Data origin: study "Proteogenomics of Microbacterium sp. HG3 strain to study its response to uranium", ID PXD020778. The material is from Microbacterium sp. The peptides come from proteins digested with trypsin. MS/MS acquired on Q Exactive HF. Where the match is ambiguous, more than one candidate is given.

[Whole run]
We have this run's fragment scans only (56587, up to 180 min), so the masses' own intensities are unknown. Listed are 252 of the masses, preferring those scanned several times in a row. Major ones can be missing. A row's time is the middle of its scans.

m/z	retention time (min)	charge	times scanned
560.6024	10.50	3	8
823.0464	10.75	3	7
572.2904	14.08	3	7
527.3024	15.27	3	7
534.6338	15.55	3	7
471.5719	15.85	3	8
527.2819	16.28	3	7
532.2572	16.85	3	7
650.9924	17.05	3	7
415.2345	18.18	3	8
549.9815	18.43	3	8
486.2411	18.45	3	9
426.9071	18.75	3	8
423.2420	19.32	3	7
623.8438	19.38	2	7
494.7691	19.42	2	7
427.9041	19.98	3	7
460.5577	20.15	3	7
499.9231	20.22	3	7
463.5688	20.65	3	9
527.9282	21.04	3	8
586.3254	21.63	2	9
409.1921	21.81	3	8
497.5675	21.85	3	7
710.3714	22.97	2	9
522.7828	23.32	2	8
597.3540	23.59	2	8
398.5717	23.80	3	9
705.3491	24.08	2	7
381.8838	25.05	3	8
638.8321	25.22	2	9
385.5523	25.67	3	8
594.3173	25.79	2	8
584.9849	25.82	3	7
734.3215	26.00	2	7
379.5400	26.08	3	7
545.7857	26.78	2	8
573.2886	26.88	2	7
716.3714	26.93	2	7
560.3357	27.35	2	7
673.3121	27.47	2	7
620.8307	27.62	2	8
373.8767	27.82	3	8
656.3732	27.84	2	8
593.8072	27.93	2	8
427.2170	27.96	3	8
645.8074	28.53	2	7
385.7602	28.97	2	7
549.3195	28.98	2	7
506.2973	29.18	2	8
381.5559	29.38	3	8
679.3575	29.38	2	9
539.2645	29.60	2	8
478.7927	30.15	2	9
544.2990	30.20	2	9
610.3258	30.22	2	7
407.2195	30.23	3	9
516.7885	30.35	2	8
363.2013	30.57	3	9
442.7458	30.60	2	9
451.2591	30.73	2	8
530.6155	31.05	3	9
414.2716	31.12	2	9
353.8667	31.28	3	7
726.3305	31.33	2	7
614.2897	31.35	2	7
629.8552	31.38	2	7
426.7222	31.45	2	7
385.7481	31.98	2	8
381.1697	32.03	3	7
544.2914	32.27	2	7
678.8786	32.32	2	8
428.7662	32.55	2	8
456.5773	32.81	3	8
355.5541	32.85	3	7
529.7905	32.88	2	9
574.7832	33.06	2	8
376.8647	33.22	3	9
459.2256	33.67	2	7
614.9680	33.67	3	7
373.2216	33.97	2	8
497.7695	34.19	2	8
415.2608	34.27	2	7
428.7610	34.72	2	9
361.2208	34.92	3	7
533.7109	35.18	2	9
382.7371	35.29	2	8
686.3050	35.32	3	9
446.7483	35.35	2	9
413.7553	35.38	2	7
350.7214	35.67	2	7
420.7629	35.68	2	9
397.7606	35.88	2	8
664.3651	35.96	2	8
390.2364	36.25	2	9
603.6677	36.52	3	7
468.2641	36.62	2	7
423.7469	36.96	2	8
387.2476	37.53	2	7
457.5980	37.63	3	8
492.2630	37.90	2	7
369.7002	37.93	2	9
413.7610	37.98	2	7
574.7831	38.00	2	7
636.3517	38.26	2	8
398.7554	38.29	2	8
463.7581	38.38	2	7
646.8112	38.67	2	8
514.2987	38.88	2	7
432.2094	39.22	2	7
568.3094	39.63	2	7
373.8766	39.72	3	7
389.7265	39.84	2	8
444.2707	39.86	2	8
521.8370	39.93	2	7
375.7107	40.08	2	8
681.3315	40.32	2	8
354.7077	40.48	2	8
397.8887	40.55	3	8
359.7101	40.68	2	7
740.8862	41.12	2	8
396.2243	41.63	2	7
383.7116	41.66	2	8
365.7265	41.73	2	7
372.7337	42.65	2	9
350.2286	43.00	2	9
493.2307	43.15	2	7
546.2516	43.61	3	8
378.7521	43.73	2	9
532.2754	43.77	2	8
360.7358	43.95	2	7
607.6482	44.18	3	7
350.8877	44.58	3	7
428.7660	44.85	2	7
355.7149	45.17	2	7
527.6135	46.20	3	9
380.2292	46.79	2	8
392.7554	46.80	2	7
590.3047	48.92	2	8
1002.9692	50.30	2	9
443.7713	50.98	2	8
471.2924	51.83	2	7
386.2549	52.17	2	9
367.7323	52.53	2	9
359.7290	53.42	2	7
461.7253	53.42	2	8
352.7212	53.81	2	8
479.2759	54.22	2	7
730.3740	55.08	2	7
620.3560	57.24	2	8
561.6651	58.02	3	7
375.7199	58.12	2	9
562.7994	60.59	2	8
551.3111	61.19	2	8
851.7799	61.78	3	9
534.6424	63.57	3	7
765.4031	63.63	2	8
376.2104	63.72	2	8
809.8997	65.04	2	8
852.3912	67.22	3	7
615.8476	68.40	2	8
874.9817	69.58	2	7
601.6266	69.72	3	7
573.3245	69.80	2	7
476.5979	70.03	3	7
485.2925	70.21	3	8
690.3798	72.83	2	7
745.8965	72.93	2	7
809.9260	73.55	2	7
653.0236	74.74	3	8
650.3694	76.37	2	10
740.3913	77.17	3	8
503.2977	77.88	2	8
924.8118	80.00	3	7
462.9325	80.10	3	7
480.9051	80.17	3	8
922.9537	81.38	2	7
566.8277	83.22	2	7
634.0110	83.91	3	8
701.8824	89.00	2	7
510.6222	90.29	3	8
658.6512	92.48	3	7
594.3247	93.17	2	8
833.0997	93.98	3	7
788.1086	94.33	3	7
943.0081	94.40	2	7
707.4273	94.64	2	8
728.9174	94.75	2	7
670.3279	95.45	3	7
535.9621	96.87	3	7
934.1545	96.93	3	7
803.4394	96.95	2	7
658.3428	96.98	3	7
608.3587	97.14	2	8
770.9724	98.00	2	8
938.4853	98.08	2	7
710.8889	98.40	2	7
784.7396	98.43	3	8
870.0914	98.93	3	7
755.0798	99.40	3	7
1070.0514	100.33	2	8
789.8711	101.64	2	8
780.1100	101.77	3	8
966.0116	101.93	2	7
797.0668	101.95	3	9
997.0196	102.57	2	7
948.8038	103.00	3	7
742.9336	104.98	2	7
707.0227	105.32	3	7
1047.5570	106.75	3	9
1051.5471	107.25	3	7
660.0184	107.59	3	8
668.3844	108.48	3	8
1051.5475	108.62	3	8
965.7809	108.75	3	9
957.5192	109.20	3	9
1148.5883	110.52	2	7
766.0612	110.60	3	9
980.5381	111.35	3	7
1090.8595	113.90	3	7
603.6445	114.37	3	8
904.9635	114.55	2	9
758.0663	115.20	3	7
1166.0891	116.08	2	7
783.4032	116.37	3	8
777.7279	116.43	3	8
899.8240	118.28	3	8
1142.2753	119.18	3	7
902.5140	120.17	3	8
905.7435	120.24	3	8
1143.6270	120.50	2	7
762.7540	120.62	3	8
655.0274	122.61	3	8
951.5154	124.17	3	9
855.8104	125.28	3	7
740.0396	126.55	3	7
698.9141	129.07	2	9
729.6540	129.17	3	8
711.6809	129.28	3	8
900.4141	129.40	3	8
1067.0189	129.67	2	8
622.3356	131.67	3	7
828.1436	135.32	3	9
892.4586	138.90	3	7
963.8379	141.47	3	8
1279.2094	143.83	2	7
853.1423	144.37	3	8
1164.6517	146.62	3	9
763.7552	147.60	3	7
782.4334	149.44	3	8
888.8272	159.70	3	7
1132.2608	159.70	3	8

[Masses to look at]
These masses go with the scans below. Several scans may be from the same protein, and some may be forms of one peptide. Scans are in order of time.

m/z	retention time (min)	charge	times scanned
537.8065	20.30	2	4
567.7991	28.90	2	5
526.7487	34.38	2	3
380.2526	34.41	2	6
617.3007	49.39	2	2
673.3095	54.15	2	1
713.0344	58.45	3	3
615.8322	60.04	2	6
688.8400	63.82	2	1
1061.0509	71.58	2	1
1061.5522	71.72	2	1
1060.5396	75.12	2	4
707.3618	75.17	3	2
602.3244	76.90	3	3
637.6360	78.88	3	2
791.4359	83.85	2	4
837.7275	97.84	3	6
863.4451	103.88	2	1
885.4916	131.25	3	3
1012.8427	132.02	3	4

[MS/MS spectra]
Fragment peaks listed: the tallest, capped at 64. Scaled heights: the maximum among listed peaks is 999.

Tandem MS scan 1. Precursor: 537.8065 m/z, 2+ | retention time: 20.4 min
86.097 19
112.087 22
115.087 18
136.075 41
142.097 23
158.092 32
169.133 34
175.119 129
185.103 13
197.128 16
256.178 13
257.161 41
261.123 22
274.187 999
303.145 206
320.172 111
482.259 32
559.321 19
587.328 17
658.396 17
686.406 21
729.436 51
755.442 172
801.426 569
Ions assigned:
- R-NH3 immonium, 112.087
- Y immonium, 136.075
- y1-NH3+, 158.092
- PV-CO internal, 169.133
- y1+, 175.119
- PV internal, 197.128
- y2-H2O+, 256.178
- y2-NH3+, 257.161
- y2+, 274.187
- b2-NH3+, 303.145
- b2+, 320.172
- PVAVD internal, 482.259
- y5+, 559.321
- b5+, 587.328
- b6+, 686.406
- y7+, 755.442
- b7+, 801.426
Candidate: YRPVAVDVR 99%
Source protein: L-glutamate gamma-semialdehyde dehydrogenase (F6W70_01005, A0AAD3ZZ11, Microbacterium maritypicum)

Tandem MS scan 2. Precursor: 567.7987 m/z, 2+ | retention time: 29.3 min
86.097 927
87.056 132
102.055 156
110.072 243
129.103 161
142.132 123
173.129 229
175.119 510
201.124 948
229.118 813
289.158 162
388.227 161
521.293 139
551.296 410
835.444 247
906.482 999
Ions assigned:
- L/I immonium, 86.097
- N immonium, 87.056
- E immonium, 102.055
- y1+, 175.119
- a2+, 201.124
- b2+, 229.118
- y2+, 289.158
- y3+, 388.227
- y4+, 551.296
- y7+, 835.444
- y8+, 906.482
Candidate: VEAGNLYVNR 99%
Source protein: L-glutamate gamma-semialdehyde dehydrogenase (F6W70_01005, A0AAD3ZZ11, Microbacterium maritypicum)

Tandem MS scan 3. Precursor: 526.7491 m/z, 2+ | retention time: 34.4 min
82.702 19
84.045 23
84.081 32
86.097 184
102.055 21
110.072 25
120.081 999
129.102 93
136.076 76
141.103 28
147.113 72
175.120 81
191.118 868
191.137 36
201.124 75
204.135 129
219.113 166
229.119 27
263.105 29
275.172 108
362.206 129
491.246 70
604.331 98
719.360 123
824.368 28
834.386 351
Ions assigned:
- E-H2O immonium, 84.045
- K-NH3 immonium, 84.081
- L/I immonium, 86.097
- E immonium, 102.055
- F immonium, 120.081
- y1-H2O+, 129.102
- y1+, 147.113
- a2+, 191.118
- DL-CO internal, 201.124
- y2+, 204.135
- b2+, 219.113
- DL internal, 229.119
- FD internal, 263.105
- y3+, 275.172
- y4+, 362.206
- y5+, 491.246
- y6+, 604.331
- y7+, 719.360
- y8+, 834.386
Candidate: AFDDLESAGK 99%
Source protein: Aldo/keto reductase (MLI01_06410, A0A4Y4B2A8, Microbacterium maritypicum)

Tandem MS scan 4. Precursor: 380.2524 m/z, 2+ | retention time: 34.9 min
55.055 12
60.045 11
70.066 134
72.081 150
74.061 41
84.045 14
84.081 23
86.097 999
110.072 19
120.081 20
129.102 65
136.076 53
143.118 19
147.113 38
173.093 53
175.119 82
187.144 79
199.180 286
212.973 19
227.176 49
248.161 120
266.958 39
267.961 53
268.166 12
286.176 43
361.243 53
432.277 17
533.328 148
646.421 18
Ions assigned:
- T immonium, 74.061
- K-NH3 immonium, 84.081
- L/I immonium, 86.097
- y1-H2O+, 129.102
- y1+, 147.113
- TA internal, 173.093
- a2+, 199.180
- b2+, 227.176
- y2+, 248.161
- LTA-H2O internal, 268.166
- LTA internal, 286.176
- y3+, 361.243
- y4+, 432.277
- y5+, 533.328
Candidate: LLTALTK 99%
Source protein: L-glutamate gamma-semialdehyde dehydrogenase (F6W70_01005, A0AAD3ZZ11, Microbacterium maritypicum)

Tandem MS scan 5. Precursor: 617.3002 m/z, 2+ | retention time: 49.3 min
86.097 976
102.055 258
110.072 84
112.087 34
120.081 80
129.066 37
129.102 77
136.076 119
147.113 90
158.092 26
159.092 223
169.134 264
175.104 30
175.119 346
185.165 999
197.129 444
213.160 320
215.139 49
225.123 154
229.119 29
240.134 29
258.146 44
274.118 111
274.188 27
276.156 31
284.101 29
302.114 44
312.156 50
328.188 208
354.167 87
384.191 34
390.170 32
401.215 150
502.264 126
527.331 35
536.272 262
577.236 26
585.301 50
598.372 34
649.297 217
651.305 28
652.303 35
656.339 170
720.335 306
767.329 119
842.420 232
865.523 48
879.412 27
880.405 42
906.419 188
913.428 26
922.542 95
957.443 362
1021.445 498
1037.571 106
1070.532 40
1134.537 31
Ions assigned:
- L/I immonium, 86.097
- E immonium, 102.055
- R-NH3 immonium, 112.087
- y1-NH3+, 158.092
- W immonium, 159.092
- y1+, 175.119
- a2+, 185.165
- b2+, 213.160
- LD internal, 229.119
- DW-CO internal, 274.118
- DW internal, 302.114
- b3+, 328.188
- y3-NH3+, 384.191
- y3+, 401.215
- y4+, 502.264
- b5+, 585.301
- y5+, 649.297
- y6-CH4SO+, 656.339
- y6+, 720.335
- y7-CH4SO+, 842.420
- y7+, 906.419
- y8-CH4SO+, 957.443
- y8+, 1021.445
- y9-CH4SO+, 1070.532
- y9+, 1134.537
Candidate: VLDWAM[Oxidation]TPER 99%
Source protein: L-glutamate gamma-semialdehyde dehydrogenase (F6W70_01005, A0AAD3ZZ11, Microbacterium maritypicum)

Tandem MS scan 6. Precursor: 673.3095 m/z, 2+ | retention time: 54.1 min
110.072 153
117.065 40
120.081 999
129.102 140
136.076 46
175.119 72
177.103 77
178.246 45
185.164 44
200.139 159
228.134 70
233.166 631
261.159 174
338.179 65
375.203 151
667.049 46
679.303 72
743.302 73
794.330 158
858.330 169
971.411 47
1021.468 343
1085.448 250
Ions assigned:
- F immonium, 120.081
- Y immonium, 136.076
- y1+, 175.119
- IN-CO internal, 200.139
- IN internal, 228.134
- a2+, 233.166
- b2+, 261.159
- y2+, 338.179
- b3+, 375.203
- y5-CH4SO+, 679.303
- y5+, 743.302
- y6-CH4SO+, 794.330
- y6+, 858.330
- y7+, 971.411
- y8+, 1085.448
Candidate: FINLDM[Oxidation]EEYR 99%
Source protein: L-glutamate gamma-semialdehyde dehydrogenase (F6W70_01005, A0AAD3ZZ11, Microbacterium maritypicum)

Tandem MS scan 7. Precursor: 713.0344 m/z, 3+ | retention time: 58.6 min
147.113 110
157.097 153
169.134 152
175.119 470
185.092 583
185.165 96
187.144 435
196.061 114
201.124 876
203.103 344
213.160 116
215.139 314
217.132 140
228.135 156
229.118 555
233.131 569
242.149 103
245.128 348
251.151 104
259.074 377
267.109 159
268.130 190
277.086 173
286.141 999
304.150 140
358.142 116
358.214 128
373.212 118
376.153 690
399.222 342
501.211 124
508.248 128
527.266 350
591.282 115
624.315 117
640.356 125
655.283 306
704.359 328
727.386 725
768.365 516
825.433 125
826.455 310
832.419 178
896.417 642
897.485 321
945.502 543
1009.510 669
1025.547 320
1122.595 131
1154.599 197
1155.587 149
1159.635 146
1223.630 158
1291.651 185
Ions assigned:
- y1+, 175.119
- a2+, 201.124
- b2+, 229.118
- b3-H2O+, 358.142
- LPF internal, 358.214
- b3+, 376.153
- LHEQ internal, 508.248
- y4+, 527.266
- PFLHE internal, 624.315
- y5+, 640.356
- y6+, 727.386
- y7+, 826.455
- y8+, 897.485
- y9+, 1025.547
- y10+, 1154.599
- y11+, 1291.651
Candidate: VEM[Oxidation]LPFLHEQAVSITNHR 99%
Source protein: L-glutamate gamma-semialdehyde dehydrogenase (F6W70_01005, A0AAD3ZZ11, Microbacterium maritypicum)

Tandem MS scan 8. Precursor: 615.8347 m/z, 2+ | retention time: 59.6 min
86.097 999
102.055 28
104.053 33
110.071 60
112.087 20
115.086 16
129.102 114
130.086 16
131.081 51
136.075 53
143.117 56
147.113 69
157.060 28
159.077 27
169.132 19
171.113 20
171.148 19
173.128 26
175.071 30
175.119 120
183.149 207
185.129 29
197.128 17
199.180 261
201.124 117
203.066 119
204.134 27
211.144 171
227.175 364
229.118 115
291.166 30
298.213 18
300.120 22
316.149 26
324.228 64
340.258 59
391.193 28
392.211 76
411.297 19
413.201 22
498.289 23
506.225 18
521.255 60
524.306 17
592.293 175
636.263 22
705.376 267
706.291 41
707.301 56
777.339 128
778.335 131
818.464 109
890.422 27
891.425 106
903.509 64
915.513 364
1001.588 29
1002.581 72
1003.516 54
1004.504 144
Ions assigned:
- L/I immonium, 86.097
- E immonium, 102.055
- y1-H2O+, 129.102
- y1-NH3+, 130.086
- y1+, 147.113
- a2+, 175.071
- LP-CO internal, 183.149
- LA internal, 185.129
- LL-CO internal, 199.180
- DL-CO internal, 201.124
- b2+, 203.066
- y2+, 204.134
- LP internal, 211.144
- LL internal, 227.175
- DL internal, 229.118
- y3+, 291.166
- LLA internal, 298.213
- b3+, 316.149
- LPL internal, 324.228
- y4+, 392.211
- b4+, 413.201
- y5+, 521.255
- PLLAE internal, 524.306
- y6+, 592.293
- y7+, 705.376
- y8+, 818.464
- y9+, 915.513
Candidate: SDLPLLAETSGK 99%
Source protein: L-glutamate gamma-semialdehyde dehydrogenase (F6W70_01005, A0AAD3ZZ11, Microbacterium maritypicum)

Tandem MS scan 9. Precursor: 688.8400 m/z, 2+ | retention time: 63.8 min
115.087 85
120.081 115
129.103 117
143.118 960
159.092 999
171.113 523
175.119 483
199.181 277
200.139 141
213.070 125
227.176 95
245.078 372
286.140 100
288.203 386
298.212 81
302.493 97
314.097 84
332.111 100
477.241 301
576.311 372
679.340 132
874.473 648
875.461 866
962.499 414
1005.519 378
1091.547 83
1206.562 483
Ions assigned:
- F immonium, 120.081
- a2+, 143.118
- b2+, 171.113
- y1+, 175.119
- DE internal, 245.078
- b3+, 286.140
- y2+, 288.203
- DES-H2O internal, 314.097
- DES internal, 332.111
- y5+, 679.340
- y7+, 875.461
- y8+, 962.499
- y10+, 1206.562
Candidate: AVDESPVFEDLR 99%
Source protein: MHS family MFS transporter (NMQ05_05830, A0ACD4B8R5, Microbacterium maritypicum)

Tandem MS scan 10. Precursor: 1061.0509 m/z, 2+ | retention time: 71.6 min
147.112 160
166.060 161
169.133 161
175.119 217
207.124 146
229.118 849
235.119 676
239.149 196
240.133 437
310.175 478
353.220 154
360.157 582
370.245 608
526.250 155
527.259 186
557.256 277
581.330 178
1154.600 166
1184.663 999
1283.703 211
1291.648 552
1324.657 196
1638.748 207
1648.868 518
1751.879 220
Compared with scan 7, the neutral mass is about 15.99 Da lighter. Recurring here: that scan's b2+, y1+, y4+, y10+ and y11+. Shifted by that mass: that scan's b3+ to 360.157.
Ions assigned:
- y1+, 175.119
- b2+, 229.118
- b3+, 360.157
- y4+, 527.259
- y10+, 1154.600
- y11+, 1291.648
- y14+, 1648.868
Candidate: VEMLPFLHEQAVSITNHR 90%
Source protein: L-glutamate gamma-semialdehyde dehydrogenase (F6W70_01005, A0AAD3ZZ11, Microbacterium maritypicum)

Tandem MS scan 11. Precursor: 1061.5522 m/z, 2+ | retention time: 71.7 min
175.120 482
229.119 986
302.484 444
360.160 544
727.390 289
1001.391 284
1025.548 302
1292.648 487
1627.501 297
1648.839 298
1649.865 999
Ions assigned:
- y1+, 175.120
- b2+, 229.119
- b3+, 360.160
- y6+, 727.390
- y9+, 1025.548
- y14+, 1648.839
Candidate: VEMLPFLHEQAVSITNHR isolated at M+1 90%
Source protein: L-glutamate gamma-semialdehyde dehydrogenase (F6W70_01005, A0AAD3ZZ11, Microbacterium maritypicum)

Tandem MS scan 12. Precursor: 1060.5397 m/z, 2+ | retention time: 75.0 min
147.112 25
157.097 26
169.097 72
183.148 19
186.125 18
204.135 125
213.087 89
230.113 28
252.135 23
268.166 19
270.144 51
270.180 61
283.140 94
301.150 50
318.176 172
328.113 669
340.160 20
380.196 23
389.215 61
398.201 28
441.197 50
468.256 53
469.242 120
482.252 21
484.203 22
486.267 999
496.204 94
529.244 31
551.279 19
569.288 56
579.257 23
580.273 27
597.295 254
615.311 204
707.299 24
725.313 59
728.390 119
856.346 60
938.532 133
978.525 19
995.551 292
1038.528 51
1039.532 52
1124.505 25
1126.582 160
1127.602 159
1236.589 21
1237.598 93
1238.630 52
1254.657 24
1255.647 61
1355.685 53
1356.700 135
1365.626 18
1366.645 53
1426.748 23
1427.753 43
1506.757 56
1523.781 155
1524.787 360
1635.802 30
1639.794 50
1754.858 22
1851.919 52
Ions assigned:
- y1+, 147.112
- b2+, 157.097
- PA internal, 169.097
- y2-H2O+, 186.125
- y2+, 204.135
- PD internal, 213.087
- TQ internal, 230.113
- PAT-H2O internal, 252.135
- GLP internal, 268.166
- PAT internal, 270.144
- b3+, 270.180
- PAN internal, 283.140
- y3-NH3+, 301.150
- y3+, 318.176
- PDD internal, 328.113
- PANG internal, 340.160
- y4+, 389.215
- PATQ internal, 398.201
- LPDD internal, 441.197
- y5-NH3+, 469.242
- b5+, 482.252
- y5+, 486.267
- PDDPA internal, 496.204
- PATQM internal, 529.244
- a6+, 569.288
- b6+, 597.295
- y6+, 615.311
- y7+, 728.390
- y9+, 938.532
- y10-NH3+, 978.525
- y10+, 995.551
- y11+, 1126.582
- y12+, 1254.657
- y13+, 1355.685
- y14+, 1426.748
- y15-NH3+, 1506.757
- y15+, 1523.781
Candidate: VGLPDDPATQMGPIIEPANGK 99%
Source protein: L-glutamate gamma-semialdehyde dehydrogenase (F6W70_01005, A0AAD3ZZ11, Microbacterium maritypicum)

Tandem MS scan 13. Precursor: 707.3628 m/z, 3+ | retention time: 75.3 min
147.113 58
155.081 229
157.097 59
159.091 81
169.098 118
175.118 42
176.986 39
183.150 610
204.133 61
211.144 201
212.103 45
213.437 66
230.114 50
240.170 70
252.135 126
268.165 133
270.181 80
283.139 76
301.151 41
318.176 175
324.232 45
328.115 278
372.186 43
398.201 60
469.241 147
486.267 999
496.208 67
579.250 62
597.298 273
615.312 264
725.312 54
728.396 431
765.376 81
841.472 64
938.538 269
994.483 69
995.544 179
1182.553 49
The same neutral mass as scan 12, in a different charge state and at about the same time. Shared peaks include that scan's y1+, y2+, y3+, y5+, y6+, y7+, y9+ and y10+.
Ions assigned:
- y1+, 147.113
- GP internal, 155.081
- b2+, 157.097
- PA internal, 169.098
- LP-CO internal, 183.150
- y2+, 204.133
- LP internal, 211.144
- TQ-H2O internal, 212.103
- TQ internal, 230.114
- GLP internal, 268.165
- b3+, 270.181
- PAN internal, 283.139
- y3-NH3+, 301.151
- y3+, 318.176
- PDD internal, 328.115
- y4-NH3+, 372.186
- PATQ internal, 398.201
- y5-NH3+, 469.241
- y5+, 486.267
- PDDPA internal, 496.208
- b6+, 597.298
- y6+, 615.312
- y7+, 728.396
- b8+, 765.376
- y8+, 841.472
- y9+, 938.538
- b10+, 994.483
- y10+, 995.544
- b12+, 1182.553
Candidate: VGLPDDPATQMGPIIEPANGK 99%
Source protein: L-glutamate gamma-semialdehyde dehydrogenase (F6W70_01005, A0AAD3ZZ11, Microbacterium maritypicum)

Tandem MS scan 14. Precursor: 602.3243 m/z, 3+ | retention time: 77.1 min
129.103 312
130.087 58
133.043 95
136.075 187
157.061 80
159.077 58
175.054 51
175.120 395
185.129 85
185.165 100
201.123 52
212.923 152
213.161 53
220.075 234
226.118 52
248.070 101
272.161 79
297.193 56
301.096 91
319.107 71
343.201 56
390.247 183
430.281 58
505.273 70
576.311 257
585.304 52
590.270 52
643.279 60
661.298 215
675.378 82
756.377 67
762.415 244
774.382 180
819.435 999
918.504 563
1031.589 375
Ions assigned:
- a1+, 133.043
- SA internal, 159.077
- y1+, 175.120
- LA internal, 185.129
- LV-CO internal, 185.165
- SL internal, 201.123
- LV internal, 213.161
- a2+, 220.075
- b2+, 248.070
- ASL internal, 272.161
- b3-H2O+, 301.096
- b3+, 319.107
- AASL internal, 343.201
- y3+, 390.247
- y4+, 505.273
- y5+, 576.311
- b7+, 661.298
- y6+, 675.378
- b8-H2O+, 756.377
- y7+, 762.415
- b8+, 774.382
- y8+, 819.435
- y9+, 918.504
- y10+, 1031.589
Candidate: C[Carbamidomethyl]SAASLAILVGSVADSKR 99%
Source protein: L-glutamate gamma-semialdehyde dehydrogenase (F6W70_01005, A0AAD3ZZ11, Microbacterium maritypicum)

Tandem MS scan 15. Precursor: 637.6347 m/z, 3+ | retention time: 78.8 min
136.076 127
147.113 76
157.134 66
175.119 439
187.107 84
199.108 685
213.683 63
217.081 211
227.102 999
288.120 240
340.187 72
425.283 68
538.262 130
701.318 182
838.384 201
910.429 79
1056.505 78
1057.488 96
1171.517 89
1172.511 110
Ions assigned:
- Y immonium, 136.076
- y1+, 175.119
- a2+, 199.108
- SE internal, 217.081
- b2+, 227.102
- SEA internal, 288.120
- b3+, 340.187
- y4+, 538.262
- y6+, 838.384
- y9+, 1171.517
- y9+ isotope, 1172.511
Candidate: PEISEAIDFAHYYAER 99%
Source protein: L-glutamate gamma-semialdehyde dehydrogenase (F6W70_01005, A0AAD3ZZ11, Microbacterium maritypicum)

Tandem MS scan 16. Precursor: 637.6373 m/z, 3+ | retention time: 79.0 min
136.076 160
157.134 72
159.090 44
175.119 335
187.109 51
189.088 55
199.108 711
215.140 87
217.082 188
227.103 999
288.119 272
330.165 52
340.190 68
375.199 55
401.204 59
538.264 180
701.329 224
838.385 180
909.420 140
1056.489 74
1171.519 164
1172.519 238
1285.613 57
The same precursor as scan 15 and at about the same time. Shared peaks include scan 15's b2+, b3+, y1+, y4+, y6+ and y9+.
Ions assigned:
- Y immonium, 136.076
- y1+, 175.119
- SE-CO internal, 189.088
- a2+, 199.108
- SE internal, 217.082
- b2+, 227.103
- SEA internal, 288.119
- EIS internal, 330.165
- b3+, 340.190
- y3+, 375.199
- ISEA internal, 401.204
- y4+, 538.264
- y5+, 701.329
- y6+, 838.385
- y7+, 909.420
- y8+, 1056.489
- y9+, 1171.519
Candidate: PEISEAIDFAHYYAER 99%
Source protein: L-glutamate gamma-semialdehyde dehydrogenase (F6W70_01005, A0AAD3ZZ11, Microbacterium maritypicum)

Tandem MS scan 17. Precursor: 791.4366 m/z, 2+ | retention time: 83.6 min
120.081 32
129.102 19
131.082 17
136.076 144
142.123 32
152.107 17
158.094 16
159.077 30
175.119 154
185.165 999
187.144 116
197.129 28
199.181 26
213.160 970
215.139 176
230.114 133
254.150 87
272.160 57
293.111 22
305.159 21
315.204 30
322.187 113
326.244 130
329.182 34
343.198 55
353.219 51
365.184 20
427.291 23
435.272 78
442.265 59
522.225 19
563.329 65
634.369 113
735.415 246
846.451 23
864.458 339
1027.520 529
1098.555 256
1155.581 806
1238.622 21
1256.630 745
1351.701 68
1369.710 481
Ions assigned:
- F immonium, 120.081
- TG-CO internal, 131.082
- Y immonium, 136.076
- y1-NH3+, 158.094
- TG internal, 159.077
- y1+, 175.119
- a2+, 185.165
- LT-CO internal, 187.144
- LT-H2O internal, 197.129
- b2+, 213.160
- LT internal, 215.139
- TGA internal, 230.114
- LTG-H2O internal, 254.150
- LTG internal, 272.160
- y2-NH3+, 305.159
- y2+, 322.187
- b3+, 326.244
- LTGA internal, 343.198
- b4+, 427.291
- y3+, 435.272
- y4+, 563.329
- y5+, 634.369
- y6+, 735.415
- y7-H2O+, 846.451
- y7+, 864.458
- y8+, 1027.520
- y9+, 1098.555
- y10+, 1155.581
- y11-H2O+, 1238.622
- y11+, 1256.630
- y12-H2O+, 1351.701
- y12+, 1369.710
Candidate: VILTGAYETAQLFR 99%
Source protein: L-glutamate gamma-semialdehyde dehydrogenase (F6W70_01005, A0AAD3ZZ11, Microbacterium maritypicum)

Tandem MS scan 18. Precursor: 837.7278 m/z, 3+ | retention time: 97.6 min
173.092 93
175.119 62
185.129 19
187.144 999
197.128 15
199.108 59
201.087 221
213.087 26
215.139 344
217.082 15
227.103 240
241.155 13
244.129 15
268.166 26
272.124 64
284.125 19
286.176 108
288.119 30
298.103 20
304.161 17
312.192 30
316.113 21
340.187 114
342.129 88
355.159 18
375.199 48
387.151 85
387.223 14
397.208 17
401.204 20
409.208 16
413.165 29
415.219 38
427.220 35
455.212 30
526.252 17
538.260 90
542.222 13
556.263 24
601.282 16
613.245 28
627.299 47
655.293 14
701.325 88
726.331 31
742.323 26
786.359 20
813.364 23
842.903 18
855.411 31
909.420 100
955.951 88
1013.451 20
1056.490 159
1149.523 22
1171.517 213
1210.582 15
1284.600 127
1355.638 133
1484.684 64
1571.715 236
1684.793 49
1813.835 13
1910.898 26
Against scan 16, this peptide measures about 600.27 Da heavier. Recurring here: scan 16's y1+, y3+, y4+, y5+, y7+, y8+ and y9+.
Ions assigned:
- AE-CO internal, 173.092
- y1+, 175.119
- IA internal, 185.129
- a2+, 187.144
- b2-H2O+, 197.128
- PE-CO internal, 199.108
- AE internal, 201.087
- DP internal, 213.087
- b2+, 215.139
- SE internal, 217.082
- PE internal, 227.103
- b3-H2O+, 268.166
- AEA internal, 272.124
- ADP internal, 284.125
- b3+, 286.176
- SEA internal, 288.119
- EAD-H2O internal, 298.103
- y2+, 304.161
- EAD internal, 316.113
- PEI internal, 340.187
- DPE internal, 342.129
- y3+, 375.199
- AEAD internal, 387.151
- a4+, 387.223
- b4-H2O+, 397.208
- ISEA internal, 401.204
- EADP internal, 413.165
- b4+, 415.219
- PEIS internal, 427.220
- y7++, 455.212
- y4+, 538.260
- PEISE internal, 556.263
- b6+, 601.282
- PEISEA internal, 627.299
- y5+, 701.325
- y13++, 786.359
- y14++, 842.903
- y7+, 909.420
- y16++, 955.951
- y8+, 1056.490
- y9+, 1171.517
- y10+, 1284.600
- y11+, 1355.638
- y12+, 1484.684
- y13+, 1571.715
- y14+, 1684.793
- y15+, 1813.835
- y16+, 1910.898
Candidate: TIAEADPEISEAIDFAHYYAER 99%
Source protein: L-glutamate gamma-semialdehyde dehydrogenase (F6W70_01005, A0AAD3ZZ11, Microbacterium maritypicum)

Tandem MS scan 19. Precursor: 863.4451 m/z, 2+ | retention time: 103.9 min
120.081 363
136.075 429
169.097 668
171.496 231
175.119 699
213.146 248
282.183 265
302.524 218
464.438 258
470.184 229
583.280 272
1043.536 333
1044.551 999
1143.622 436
Ions assigned:
- y1+, 175.119
- PAL internal, 282.183
- b5+, 470.184
- b6+, 583.280
- y9+, 1043.536
Candidate: DADPALVQQLADEIAR isolated at M+1 70%

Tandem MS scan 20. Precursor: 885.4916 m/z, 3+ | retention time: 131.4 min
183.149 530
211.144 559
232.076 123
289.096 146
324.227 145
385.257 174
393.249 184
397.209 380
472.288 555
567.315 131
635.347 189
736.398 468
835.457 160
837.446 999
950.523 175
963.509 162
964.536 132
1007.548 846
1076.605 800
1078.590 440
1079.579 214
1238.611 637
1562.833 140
Ions assigned: no assignments
Candidate: none found

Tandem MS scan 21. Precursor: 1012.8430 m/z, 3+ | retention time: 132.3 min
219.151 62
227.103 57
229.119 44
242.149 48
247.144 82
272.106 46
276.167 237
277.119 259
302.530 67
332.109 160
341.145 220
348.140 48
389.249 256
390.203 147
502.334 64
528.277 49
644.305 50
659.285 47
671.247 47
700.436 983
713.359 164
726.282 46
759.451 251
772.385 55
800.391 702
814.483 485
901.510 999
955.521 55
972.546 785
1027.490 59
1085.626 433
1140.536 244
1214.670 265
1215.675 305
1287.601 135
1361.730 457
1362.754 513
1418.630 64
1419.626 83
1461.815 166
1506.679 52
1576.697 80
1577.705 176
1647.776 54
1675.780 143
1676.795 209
Ions assigned:
- VF-CO internal, 219.151
- PE internal, 227.103
- VF internal, 247.144
- y2+, 276.167
- FE internal, 277.119
- PEN internal, 341.145
- y3+, 389.249
- FEL internal, 390.203
- y4+, 502.334
- b4+, 528.277
- b11++, 644.305
- y6+, 700.436
- b6+, 713.359
- b7+, 800.391
- y7+, 814.483
- y8+, 901.510
- y9-NH3+, 955.521
- y9+, 972.546
- y10+, 1085.626
- b10+, 1140.536
- y11+, 1214.670
- y11+ isotope, 1215.675
- b11+, 1287.601
- y12+, 1361.730
- b12+, 1418.630
- b12+ isotope, 1419.626
- b14+, 1576.697
- a15+, 1647.776
- b15+, 1675.780
- b15+ isotope, 1676.795
Candidate: RLEENASPENFMSAVFELASNPTLLTR 99%
Source protein: L-glutamate gamma-semialdehyde dehydrogenase (F6W70_01005, A0AAD3ZZ11, Microbacterium maritypicum)

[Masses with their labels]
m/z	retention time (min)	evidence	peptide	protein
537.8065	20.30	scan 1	YRPVAVDVR	L-glutamate gamma-semialdehyde dehydrogenase (A0AAD3ZZ11)
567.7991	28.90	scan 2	VEAGNLYVNR	L-glutamate gamma-semialdehyde dehydrogenase (A0AAD3ZZ11)
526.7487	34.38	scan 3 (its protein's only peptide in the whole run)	AFDDLESAGK	Aldo/keto reductase (A0A4Y4B2A8) (rests on one peptide)
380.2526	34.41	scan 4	LLTALTK	L-glutamate gamma-semialdehyde dehydrogenase (A0AAD3ZZ11)
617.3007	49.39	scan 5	VLDWAM[Oxidation]TPER	L-glutamate gamma-semialdehyde dehydrogenase (A0AAD3ZZ11)
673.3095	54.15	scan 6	FINLDM[Oxidation]EEYR	L-glutamate gamma-semialdehyde dehydrogenase (A0AAD3ZZ11)
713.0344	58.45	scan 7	VEM[Oxidation]LPFLHEQAVSITNHR	L-glutamate gamma-semialdehyde dehydrogenase (A0AAD3ZZ11)
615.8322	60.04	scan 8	SDLPLLAETSGK	L-glutamate gamma-semialdehyde dehydrogenase (A0AAD3ZZ11)
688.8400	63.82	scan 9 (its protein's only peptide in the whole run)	AVDESPVFEDLR	MHS family MFS transporter (A0ACD4B8R5) (rests on one peptide)
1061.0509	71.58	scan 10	VEMLPFLHEQAVSITNHR	L-glutamate gamma-semialdehyde dehydrogenase (A0AAD3ZZ11)
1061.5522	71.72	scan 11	VEMLPFLHEQAVSITNHR isolated at M+1	L-glutamate gamma-semialdehyde dehydrogenase (A0AAD3ZZ11)
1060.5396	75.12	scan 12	VGLPDDPATQMGPIIEPANGK	L-glutamate gamma-semialdehyde dehydrogenase (A0AAD3ZZ11)
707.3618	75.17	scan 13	VGLPDDPATQMGPIIEPANGK	L-glutamate gamma-semialdehyde dehydrogenase (A0AAD3ZZ11)
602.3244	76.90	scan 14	C[Carbamidomethyl]SAASLAILVGSVADSKR	L-glutamate gamma-semialdehyde dehydrogenase (A0AAD3ZZ11)
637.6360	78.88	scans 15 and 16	PEISEAIDFAHYYAER	L-glutamate gamma-semialdehyde dehydrogenase (A0AAD3ZZ11)
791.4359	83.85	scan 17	VILTGAYETAQLFR	L-glutamate gamma-semialdehyde dehydrogenase (A0AAD3ZZ11)
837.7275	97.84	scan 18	TIAEADPEISEAIDFAHYYAER	L-glutamate gamma-semialdehyde dehydrogenase (A0AAD3ZZ11)
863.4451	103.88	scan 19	DADPALVQQLADEIAR isolated at M+1 (uncertain)	-
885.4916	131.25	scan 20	no label	-
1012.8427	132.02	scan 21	RLEENASPENFMSAVFELASNPTLLTR	L-glutamate gamma-semialdehyde dehydrogenase (A0AAD3ZZ11)

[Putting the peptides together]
- Scans 1, 2, 4, 5, 6, 7, 8, 10, 11, 12, 13, 14, 15, 16, 17, 18 and 21: 13 peptides of L-glutamate gamma-semialdehyde dehydrogenase (F6W70_01005, A0AAD3ZZ11, Microbacterium maritypicum). These scans cover residues 221-230, 326-335, 418-444, 581-602, 699-712, 716-727, 757-774, 788-815, 901-910, 1018-1026 and 1127-1144 of its 1156 residues.